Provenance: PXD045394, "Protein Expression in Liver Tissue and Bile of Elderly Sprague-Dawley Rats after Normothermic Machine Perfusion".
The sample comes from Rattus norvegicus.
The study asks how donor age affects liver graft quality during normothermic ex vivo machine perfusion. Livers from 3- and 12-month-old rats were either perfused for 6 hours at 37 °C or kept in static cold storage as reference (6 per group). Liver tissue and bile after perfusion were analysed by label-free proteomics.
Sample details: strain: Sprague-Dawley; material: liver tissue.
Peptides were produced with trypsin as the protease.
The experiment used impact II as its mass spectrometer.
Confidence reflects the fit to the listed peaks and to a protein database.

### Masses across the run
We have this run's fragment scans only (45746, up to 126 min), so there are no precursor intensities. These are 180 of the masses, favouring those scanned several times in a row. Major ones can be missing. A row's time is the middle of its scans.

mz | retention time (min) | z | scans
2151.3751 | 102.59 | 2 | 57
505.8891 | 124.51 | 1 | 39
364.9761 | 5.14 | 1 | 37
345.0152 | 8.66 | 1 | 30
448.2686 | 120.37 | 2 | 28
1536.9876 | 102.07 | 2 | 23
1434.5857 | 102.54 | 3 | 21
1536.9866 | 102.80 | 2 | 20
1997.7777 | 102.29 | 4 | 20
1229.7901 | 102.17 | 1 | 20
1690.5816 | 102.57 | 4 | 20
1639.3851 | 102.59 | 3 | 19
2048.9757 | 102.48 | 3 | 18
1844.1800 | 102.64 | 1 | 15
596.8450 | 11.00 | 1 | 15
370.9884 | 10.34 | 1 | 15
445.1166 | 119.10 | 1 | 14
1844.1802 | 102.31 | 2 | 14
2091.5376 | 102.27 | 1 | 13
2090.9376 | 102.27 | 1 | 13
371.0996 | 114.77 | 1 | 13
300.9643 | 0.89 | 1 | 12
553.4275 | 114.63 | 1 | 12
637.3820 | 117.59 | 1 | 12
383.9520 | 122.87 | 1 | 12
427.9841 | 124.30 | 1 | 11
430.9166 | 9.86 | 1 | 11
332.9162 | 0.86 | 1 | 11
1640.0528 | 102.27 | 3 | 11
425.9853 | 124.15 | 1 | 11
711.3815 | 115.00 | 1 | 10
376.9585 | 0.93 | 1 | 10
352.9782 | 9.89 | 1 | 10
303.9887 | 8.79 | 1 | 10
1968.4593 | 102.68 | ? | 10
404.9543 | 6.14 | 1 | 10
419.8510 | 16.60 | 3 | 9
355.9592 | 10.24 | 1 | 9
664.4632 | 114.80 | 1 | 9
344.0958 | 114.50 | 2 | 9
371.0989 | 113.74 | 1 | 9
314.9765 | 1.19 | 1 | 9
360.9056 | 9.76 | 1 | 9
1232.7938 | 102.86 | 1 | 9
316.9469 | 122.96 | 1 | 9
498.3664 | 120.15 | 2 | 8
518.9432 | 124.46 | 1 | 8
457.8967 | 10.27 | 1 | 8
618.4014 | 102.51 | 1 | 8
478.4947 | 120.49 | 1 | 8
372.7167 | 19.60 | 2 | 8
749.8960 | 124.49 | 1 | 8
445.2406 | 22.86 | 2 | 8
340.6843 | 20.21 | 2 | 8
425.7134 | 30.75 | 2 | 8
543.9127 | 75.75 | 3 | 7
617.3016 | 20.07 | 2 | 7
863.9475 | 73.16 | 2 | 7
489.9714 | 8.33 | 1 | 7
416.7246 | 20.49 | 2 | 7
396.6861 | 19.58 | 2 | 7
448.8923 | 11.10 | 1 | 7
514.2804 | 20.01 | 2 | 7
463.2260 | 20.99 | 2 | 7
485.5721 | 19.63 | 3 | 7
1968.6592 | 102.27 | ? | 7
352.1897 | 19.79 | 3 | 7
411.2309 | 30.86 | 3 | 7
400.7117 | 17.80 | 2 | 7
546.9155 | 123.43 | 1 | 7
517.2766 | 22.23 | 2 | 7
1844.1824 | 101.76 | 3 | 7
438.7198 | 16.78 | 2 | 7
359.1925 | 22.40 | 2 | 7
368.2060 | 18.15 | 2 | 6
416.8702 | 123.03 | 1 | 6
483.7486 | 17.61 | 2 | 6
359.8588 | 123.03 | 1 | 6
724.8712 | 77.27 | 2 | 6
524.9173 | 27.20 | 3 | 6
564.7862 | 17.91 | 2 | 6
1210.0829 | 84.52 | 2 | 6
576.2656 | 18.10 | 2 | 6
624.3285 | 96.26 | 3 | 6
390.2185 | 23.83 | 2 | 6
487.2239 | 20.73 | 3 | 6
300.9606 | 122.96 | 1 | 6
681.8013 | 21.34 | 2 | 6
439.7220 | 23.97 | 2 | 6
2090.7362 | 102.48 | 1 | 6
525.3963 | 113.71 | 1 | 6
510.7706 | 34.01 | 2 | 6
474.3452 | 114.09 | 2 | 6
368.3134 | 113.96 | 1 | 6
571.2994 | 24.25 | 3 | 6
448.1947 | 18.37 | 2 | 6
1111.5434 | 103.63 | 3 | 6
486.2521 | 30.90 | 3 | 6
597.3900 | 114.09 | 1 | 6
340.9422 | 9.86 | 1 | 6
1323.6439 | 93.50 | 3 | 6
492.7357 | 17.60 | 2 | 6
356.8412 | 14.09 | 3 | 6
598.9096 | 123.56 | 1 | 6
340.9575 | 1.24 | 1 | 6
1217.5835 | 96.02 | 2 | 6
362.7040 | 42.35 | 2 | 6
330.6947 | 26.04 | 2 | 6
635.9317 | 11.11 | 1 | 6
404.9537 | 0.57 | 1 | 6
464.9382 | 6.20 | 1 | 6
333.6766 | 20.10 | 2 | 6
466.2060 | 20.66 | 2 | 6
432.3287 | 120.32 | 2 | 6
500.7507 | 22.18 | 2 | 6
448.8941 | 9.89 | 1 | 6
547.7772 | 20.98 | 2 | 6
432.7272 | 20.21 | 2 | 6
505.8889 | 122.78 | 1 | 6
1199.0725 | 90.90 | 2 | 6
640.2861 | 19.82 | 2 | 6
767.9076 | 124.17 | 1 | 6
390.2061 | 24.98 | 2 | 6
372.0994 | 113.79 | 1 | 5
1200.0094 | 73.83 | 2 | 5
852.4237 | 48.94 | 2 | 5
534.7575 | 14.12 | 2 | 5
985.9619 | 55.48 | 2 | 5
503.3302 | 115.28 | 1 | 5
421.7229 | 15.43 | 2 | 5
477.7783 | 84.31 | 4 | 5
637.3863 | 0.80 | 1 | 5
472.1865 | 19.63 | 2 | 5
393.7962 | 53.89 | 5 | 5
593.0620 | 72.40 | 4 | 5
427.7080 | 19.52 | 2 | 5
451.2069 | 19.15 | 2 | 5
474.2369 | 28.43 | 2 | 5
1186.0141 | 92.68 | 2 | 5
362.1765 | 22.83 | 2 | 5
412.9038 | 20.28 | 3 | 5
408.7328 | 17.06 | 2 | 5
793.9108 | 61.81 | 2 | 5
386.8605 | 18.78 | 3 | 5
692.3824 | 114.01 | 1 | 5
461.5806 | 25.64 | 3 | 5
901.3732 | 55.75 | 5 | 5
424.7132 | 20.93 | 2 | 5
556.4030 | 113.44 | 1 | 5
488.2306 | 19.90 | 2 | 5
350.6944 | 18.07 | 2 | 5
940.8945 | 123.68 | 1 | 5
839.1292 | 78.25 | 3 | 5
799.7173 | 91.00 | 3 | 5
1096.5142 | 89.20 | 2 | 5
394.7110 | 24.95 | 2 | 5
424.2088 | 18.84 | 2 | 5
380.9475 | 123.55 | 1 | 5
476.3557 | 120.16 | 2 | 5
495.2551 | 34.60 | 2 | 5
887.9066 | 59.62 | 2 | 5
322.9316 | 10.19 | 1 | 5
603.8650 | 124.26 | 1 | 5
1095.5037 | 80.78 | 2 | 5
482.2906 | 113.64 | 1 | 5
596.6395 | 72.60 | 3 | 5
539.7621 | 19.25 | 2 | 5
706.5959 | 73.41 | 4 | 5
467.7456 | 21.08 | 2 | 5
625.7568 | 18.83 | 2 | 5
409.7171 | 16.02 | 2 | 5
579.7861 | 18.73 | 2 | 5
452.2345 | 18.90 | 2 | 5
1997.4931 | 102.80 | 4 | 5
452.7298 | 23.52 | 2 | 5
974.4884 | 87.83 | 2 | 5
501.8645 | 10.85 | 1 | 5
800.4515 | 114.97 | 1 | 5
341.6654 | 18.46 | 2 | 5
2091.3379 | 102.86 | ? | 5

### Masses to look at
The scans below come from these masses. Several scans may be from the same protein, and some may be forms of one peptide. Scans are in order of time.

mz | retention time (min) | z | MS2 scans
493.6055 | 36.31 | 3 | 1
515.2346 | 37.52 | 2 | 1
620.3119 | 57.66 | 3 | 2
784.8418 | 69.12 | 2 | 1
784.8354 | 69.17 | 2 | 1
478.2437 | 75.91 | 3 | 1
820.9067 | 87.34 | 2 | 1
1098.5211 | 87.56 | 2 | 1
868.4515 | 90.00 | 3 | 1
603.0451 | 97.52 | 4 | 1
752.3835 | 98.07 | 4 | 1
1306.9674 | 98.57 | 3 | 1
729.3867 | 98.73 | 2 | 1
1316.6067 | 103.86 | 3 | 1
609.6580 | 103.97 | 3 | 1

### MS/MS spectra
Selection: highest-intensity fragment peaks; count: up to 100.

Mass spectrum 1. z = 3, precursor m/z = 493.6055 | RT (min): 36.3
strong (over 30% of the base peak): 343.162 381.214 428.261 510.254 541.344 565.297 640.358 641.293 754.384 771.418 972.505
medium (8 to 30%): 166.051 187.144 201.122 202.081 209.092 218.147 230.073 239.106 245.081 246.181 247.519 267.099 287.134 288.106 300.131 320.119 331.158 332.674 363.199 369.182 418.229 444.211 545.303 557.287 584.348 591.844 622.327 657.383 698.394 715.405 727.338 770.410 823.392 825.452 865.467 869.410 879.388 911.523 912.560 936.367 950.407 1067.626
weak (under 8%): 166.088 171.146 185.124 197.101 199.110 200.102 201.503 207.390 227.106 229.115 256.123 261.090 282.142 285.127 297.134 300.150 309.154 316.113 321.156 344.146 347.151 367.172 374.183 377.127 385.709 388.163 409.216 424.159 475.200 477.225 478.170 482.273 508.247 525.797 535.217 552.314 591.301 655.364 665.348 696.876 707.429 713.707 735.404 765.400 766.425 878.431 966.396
Annotated peaks: 200.10 b2, 525.80 y9-NH3++, 545.30 y4, 640.36 y11++, 665.35 b6, 698.39 y6-NH3, 715.41 y6, 911.52 y8, 1067.63 y9
Likeliest peptide: AQPDRPVGLEQLR
Est. probability: 0.99

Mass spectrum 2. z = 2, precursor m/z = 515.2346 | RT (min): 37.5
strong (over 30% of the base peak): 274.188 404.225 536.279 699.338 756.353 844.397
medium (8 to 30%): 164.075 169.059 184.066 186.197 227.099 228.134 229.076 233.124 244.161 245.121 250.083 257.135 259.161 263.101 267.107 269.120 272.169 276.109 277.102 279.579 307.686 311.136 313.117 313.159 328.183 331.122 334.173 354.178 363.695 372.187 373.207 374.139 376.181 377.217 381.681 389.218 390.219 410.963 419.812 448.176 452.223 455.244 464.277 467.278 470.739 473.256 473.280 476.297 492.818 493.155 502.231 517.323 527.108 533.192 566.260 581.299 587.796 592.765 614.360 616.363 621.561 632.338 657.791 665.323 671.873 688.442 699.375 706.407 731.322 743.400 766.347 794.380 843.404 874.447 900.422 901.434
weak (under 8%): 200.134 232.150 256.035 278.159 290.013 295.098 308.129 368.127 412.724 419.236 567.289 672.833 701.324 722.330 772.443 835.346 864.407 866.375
Annotated peaks: 169.06 b2-H2O, 274.19 y2, 313.12 b4-H2O, 331.12 b4, 372.19 y3-NH3, 389.22 y3, 536.28 y4, 699.34 y5, 756.35 y6, 843.40 y7, 900.42 y8
Likeliest peptide: EGSGYFDVR
Est. probability: 0.99

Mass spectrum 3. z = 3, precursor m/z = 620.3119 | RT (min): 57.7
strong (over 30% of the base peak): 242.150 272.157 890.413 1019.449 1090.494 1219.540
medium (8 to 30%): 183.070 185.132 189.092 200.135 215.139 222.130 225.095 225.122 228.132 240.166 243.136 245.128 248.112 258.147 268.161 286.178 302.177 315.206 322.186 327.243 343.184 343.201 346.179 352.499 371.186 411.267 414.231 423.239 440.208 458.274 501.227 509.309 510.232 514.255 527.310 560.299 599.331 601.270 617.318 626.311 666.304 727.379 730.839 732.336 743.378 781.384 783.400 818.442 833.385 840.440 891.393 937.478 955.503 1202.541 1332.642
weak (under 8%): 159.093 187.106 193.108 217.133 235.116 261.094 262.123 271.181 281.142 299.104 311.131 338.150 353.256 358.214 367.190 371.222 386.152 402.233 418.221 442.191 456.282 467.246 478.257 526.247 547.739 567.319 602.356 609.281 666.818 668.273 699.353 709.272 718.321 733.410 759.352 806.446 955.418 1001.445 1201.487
Annotated peaks: 185.13 b2, 242.15 LGA internal, 268.16 b3-H2O, 286.18 b3, 322.19 y2, 343.20 ATLG internal, 423.24 y3, 456.28 b5, 501.23 y9-H2O++, 509.31 b6-H2O, 510.23 y9++, 527.31 b6, 560.30 y4, 601.27 y11-H2O++, 617.32 y5, 666.82 y12++, 730.84 y14++, 732.34 y6, 833.39 y7, 890.41 y8, 1001.45 y9-H2O, 1019.45 y9, 1090.49 y10, 1219.54 y11, 1332.64 y12
Likeliest peptide: LATLGALEAEGTDGHTFR
Est. probability: 0.99

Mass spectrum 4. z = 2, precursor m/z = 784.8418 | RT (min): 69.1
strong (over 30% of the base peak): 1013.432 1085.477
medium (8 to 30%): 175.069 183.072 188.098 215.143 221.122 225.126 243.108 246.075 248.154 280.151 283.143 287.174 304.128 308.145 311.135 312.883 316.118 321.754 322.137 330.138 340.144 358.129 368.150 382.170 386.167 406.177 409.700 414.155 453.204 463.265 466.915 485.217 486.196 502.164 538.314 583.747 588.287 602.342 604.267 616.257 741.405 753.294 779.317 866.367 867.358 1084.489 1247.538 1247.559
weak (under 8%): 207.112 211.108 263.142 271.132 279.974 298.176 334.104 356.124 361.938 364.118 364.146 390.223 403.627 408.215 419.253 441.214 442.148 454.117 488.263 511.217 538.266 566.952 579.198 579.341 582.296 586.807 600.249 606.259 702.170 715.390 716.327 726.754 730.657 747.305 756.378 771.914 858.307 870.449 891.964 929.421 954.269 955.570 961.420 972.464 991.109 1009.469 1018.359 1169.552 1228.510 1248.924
Annotated peaks: 175.07 b2, 304.13 b3-H2O, 322.14 b3, 453.20 y3, 866.37 y6, 1013.43 y7, 1084.49 y8, 1247.54 y9
Likeliest peptide: SSFYAFSYYYDR
Est. probability: 0.90

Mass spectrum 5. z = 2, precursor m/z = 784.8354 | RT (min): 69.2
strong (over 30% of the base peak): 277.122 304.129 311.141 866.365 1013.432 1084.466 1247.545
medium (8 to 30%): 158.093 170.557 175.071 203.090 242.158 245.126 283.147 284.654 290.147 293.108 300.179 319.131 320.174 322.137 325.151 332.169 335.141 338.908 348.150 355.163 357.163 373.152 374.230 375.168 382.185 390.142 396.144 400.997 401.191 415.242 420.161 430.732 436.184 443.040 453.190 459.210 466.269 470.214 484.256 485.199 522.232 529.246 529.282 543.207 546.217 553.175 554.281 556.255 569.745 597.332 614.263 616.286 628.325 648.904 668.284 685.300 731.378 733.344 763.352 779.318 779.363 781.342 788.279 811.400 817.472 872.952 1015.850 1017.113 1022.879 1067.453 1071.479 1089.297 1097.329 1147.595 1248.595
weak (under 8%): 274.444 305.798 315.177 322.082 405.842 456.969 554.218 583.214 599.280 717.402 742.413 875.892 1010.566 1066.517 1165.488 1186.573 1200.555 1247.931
Same precursor as scan 4 and at about the same time. The peaks in common include scan 4's b2, b3, y6, y7, y8 and y9.
Annotated peaks: 158.09 y1-NH3, 175.07 b2, 290.15 y2, 304.13 b3-H2O, 322.14 b3, 436.18 y3-NH3, 485.20 b4, 529.25 FYAF internal, 685.30 b6-H2O, 866.37 y6, 1013.43 y7, 1067.45 y8-NH3, 1084.47 y8, 1247.55 y9
Likeliest peptide: SSFYAFSYYYDR
Est. probability: 0.99

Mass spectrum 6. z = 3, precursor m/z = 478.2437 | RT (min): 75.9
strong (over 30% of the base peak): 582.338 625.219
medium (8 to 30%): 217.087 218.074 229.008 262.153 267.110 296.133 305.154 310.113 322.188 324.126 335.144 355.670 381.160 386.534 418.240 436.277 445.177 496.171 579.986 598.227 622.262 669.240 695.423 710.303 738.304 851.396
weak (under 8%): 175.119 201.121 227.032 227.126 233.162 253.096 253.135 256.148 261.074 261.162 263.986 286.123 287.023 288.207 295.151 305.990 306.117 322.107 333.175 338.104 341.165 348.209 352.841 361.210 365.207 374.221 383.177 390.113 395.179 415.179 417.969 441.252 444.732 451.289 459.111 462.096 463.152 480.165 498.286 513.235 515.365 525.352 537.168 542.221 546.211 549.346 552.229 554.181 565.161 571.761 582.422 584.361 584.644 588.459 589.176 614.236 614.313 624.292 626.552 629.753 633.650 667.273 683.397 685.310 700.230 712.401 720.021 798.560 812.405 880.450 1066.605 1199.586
Annotated peaks: 175.12 y1, 296.13 a3, 306.12 b3-H2O, 310.11 DHG internal, 322.19 y2, 324.13 b3, 348.21 y5++, 415.18 GDEI internal, 418.24 y3-NH3, 496.17 b5, 582.34 y4, 625.22 b6, 695.42 y5, 738.30 b7, 851.40 b8
Likeliest peptide: ADHGDEILFIFR
Est. probability: 0.99

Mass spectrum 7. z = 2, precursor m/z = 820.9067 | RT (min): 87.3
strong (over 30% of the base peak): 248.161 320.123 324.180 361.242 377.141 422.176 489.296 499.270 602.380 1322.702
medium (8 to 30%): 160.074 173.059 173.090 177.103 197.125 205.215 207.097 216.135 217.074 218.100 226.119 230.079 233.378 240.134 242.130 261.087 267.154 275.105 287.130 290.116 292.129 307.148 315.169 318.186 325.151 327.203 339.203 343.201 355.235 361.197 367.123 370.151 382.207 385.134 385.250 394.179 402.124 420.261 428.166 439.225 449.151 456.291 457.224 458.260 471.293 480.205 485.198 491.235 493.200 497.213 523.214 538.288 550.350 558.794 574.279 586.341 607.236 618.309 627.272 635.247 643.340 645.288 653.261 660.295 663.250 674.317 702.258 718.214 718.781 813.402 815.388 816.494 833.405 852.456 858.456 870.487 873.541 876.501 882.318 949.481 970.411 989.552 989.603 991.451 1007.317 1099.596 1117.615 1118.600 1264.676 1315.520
Annotated peaks: 173.06 b2, 248.16 y2, 292.13 a3, 320.12 b3, 355.24 LLQ internal, 361.24 y3, 377.14 b4, 471.29 y4-H2O, 489.30 y4, 602.38 y5, 635.25 b6-H2O, 653.26 b6, 873.54 y8, 1099.60 y10-H2O, 1117.62 y10, 1264.68 y11
Likeliest peptide: DGFGFEDGTLLQLTK
Est. probability: 0.99

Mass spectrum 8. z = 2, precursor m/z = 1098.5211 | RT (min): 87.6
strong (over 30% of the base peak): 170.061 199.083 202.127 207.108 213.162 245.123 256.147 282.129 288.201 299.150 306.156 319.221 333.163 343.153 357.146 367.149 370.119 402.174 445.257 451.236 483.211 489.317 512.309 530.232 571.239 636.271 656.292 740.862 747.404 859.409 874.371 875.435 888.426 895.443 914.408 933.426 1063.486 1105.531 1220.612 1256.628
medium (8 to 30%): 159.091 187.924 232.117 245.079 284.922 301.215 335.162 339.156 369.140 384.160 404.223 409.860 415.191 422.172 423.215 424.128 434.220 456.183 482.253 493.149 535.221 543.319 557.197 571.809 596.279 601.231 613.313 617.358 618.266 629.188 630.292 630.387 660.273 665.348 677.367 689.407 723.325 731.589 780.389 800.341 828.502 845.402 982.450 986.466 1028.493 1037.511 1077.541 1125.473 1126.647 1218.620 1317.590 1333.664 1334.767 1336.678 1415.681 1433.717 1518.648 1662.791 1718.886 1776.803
Annotated peaks: 159.09 immonium W, 207.11 a2, 245.12 y2-NH3, 535.22 b5, 617.36 y5, 618.27 b6-H2O, 636.27 b6, 845.40 b8-H2O, 875.44 y7, 888.43 y16++, 986.47 y8-H2O, 1105.53 y9, 1218.62 y10, 1333.66 y11, 1415.68 y12-NH3
Likeliest peptide: SFWGGTQVDLTEEEELLSR
Est. probability: 0.90

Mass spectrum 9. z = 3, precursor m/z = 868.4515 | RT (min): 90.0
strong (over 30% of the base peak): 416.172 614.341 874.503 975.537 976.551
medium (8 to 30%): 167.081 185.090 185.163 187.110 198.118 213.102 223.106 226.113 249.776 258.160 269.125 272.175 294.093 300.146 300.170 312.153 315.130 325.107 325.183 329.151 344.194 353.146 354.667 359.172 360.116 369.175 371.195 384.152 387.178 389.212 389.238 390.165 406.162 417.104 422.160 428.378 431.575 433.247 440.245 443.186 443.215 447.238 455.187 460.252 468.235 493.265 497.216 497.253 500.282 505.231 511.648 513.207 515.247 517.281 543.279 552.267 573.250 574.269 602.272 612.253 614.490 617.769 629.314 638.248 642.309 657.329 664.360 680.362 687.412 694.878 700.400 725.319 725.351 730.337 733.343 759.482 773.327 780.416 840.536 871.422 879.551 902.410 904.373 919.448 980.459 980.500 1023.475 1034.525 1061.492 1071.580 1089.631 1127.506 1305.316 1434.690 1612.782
Annotated peaks: 315.13 b3, 389.24 y3, 416.17 b4, 515.25 b5, 614.34 y5, 874.50 y7, 975.54 y8
Likeliest peptide: GQETVGTLDLGGASTQITFLPQLEK
Est. probability: 0.90

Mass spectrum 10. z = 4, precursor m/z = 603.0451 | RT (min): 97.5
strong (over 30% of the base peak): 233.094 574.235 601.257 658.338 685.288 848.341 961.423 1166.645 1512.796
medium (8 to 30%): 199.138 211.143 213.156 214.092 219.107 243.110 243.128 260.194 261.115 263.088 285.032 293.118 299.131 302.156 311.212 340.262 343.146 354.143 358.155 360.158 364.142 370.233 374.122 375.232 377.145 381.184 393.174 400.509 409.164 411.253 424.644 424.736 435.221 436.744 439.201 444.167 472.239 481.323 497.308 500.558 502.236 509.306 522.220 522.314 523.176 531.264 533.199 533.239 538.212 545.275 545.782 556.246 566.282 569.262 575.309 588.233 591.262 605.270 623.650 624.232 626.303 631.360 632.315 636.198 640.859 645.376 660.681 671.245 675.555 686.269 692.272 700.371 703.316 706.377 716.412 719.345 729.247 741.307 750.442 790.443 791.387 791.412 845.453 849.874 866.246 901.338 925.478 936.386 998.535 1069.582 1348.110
Annotated peaks: 233.09 a2, 374.12 b3-H2O, 575.31 y10-NH3++, 636.20 b5, 658.34 y5, 998.54 y8, 1069.58 y9, 1166.65 y10
Likeliest peptide: EMMEDFTFVIPALQVAHFQR
Est. probability: 0.90

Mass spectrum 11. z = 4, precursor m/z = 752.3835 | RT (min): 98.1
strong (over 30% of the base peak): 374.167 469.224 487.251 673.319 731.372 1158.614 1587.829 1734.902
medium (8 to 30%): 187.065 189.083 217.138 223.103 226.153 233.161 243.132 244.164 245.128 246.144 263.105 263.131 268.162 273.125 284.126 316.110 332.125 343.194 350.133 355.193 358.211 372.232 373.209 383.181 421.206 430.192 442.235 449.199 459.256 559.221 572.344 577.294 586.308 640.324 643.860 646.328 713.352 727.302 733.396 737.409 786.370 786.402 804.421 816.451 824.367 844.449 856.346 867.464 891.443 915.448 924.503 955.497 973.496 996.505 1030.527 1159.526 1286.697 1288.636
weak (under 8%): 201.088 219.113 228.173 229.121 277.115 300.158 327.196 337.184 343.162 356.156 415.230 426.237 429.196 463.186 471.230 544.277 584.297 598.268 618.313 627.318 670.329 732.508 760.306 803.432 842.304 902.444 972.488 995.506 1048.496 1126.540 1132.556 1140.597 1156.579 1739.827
Annotated peaks: 219.11 AF internal, 226.15 y2-H2O, 243.13 LE internal, 244.16 y2, 245.13 PF internal, 332.13 FDS-H2O internal, 343.16 VDQ internal, 350.13 FDS internal, 355.19 y3-NH3, 356.16 b4-H2O, 358.21 LPF internal, 374.17 b4, 429.20 LEGE internal, 449.20 FDSV internal, 459.26 a5, 487.25 b5, 544.28 PFLEG internal, 584.30 b6, 643.86 y12++, 673.32 PFLEGE internal, 713.35 b7-H2O, 731.37 b7, 733.40 y6, 786.40 y7-H2O, 804.42 y7, 844.45 b8, 891.44 y8, 924.50 y17++, 955.50 b9-H2O, 973.50 b9, 1030.53 b10, 1140.60 y11-H2O, 1158.61 y11, 1286.70 y12, 1587.83 y15, 1734.90 y16
Likeliest peptide: TSGQLPFLEGEIFDSVKPGLSAFVDQPK
Est. probability: 0.90

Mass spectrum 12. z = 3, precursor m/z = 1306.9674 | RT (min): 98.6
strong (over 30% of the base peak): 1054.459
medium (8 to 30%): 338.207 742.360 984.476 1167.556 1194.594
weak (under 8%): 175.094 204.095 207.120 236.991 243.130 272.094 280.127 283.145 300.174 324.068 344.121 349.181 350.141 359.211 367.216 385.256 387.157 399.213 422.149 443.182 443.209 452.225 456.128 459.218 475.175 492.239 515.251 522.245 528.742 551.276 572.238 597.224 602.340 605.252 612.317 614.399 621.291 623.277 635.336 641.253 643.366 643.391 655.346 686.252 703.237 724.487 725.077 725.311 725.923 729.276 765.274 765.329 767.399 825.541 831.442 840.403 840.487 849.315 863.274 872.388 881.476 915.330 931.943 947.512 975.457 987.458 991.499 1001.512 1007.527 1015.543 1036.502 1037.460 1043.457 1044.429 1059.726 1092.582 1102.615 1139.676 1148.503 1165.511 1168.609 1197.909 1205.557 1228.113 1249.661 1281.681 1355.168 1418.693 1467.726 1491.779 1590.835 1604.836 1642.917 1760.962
Annotated peaks: 243.13 b2, 338.21 b3-H2O, 344.12 NND internal, 551.28 y5, 765.33 y7-H2O, 831.44 b16++, 984.48 b9, 1037.46 y10-NH3, 1054.46 y10, 1167.56 y11, 1194.59 b11, 1205.56 y22-H2O++, 1491.78 b14, 1760.96 b17
Likeliest peptide: ELLASADFHPIPSIIGVNNDEYGWIIPSSMTTTDSK
Est. probability: 0.90

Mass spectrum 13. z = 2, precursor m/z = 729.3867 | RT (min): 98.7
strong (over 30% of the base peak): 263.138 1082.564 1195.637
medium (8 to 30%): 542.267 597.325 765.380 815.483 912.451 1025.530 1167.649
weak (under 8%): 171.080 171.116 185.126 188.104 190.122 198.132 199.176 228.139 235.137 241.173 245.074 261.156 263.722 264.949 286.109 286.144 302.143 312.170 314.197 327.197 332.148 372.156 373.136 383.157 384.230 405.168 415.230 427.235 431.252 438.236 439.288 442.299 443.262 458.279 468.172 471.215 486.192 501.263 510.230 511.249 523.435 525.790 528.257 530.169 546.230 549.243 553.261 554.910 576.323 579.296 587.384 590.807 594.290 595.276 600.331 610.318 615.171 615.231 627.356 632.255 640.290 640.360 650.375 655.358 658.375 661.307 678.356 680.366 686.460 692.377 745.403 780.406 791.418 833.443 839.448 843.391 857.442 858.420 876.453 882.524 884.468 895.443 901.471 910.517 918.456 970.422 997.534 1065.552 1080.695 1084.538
Annotated peaks: 171.12 b2, 263.14 y2, 286.14 b3, 678.36 b7, 765.38 b8, 912.45 b9, 1025.53 b10, 1082.56 b11, 1167.65 a12, 1195.64 b12
Likeliest peptide: GLDVGVHSFLGIPF
Est. probability: 0.95

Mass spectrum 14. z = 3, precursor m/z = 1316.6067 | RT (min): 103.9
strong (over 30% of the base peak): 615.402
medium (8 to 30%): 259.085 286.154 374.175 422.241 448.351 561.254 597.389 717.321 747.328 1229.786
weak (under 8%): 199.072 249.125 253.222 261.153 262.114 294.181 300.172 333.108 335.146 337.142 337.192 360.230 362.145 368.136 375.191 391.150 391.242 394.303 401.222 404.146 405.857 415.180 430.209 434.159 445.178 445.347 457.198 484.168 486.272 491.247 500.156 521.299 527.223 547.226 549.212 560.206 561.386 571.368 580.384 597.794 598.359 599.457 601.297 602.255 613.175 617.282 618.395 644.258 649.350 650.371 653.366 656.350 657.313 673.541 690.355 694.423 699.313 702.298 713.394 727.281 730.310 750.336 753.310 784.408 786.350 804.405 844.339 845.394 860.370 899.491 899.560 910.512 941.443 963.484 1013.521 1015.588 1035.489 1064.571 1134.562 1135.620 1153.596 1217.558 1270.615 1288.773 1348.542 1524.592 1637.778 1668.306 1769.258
Annotated peaks: 261.15 y4++, 294.18 y2, 422.24 y3, 430.21 b4, 521.30 y4, 561.25 b5, 730.31 b6-NH3, 747.33 b6, 941.44 b8, 1217.56 b10, 1637.78 y14
Likeliest peptide: VAQMMWPPEFSDLLLEEYMGDSEDPQFLQVQFK
Est. probability: 0.90

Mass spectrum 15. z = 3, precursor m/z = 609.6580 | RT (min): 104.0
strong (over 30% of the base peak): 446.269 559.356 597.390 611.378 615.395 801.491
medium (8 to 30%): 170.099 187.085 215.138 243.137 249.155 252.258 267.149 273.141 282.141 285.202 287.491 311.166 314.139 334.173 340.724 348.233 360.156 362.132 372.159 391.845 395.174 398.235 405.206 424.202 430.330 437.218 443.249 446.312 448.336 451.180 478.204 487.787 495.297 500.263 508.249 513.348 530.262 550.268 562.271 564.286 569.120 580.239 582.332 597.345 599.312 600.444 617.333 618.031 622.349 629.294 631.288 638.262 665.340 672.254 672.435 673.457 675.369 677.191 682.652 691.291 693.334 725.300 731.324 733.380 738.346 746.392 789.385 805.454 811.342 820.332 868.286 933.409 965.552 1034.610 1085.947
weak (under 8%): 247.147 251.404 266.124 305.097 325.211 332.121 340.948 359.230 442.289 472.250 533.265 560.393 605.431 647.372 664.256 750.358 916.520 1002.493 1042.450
Annotated peaks: 360.16 b3, 446.27 y4, 530.26 b5, 559.36 y5, 672.44 y6, 693.33 b6, 801.49 y7
Likeliest peptide: MDIGLYLGYELLSAIR
Est. probability: 0.90

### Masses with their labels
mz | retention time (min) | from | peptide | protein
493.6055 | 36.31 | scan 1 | AQPDRPVGLEQLR | Adi1
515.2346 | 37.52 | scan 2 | EGSGYFDVR | Adi1
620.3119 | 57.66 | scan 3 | LATLGALEAEGTDGHTFR | Entpd5
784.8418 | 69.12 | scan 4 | SSFYAFSYYYDR | Entpd5
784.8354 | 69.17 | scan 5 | SSFYAFSYYYDR | Entpd5
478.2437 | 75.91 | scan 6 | ADHGDEILFIFR | Ces2h
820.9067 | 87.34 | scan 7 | DGFGFEDGTLLQLTK | Entpd5
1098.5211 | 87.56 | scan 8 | SFWGGTQVDLTEEEELLSR | Ces2h
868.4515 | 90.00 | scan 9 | GQETVGTLDLGGASTQITFLPQLEK | Entpd5
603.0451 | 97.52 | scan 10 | EMMEDFTFVIPALQVAHFQR | Ces2h
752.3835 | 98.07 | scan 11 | TSGQLPFLEGEIFDSVKPGLSAFVDQPK | Entpd5
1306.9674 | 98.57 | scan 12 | ELLASADFHPIPSIIGVNNDEYGWIIPSSMTTTDSK | Ces2h
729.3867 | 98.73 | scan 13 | GLDVGVHSFLGIPF | Ces2h
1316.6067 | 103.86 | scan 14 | VAQMMWPPEFSDLLLEEYMGDSEDPQFLQVQFK | Ces2h
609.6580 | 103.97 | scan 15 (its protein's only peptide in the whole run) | MDIGLYLGYELLSAIR | Inhca (rests on one peptide)

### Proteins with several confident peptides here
- Scans 1 and 2: 2 peptides of Acireductone dioxygenase (Adi1, Q562C9). These scans cover residues 20-32 and 100-108 of its 179 residues.
- Scans 3, 4, 5, 7, 9 and 11: 5 peptides of Ectonucleoside triphosphate diphosphohydrolase 5 (Entpd5, Q6P6S9). These scans cover residues 70-97, 190-214, 251-268, 323-334 and 388-402 of its 427 residues.
- Scans 6, 8, 10, 12, 13 and 14: 6 peptides of Carboxylic ester hydrolase (Ces2h, Q32Q55). These scans cover residues 49-62, 324-359, 375-427 and 454-484 of its 558 residues.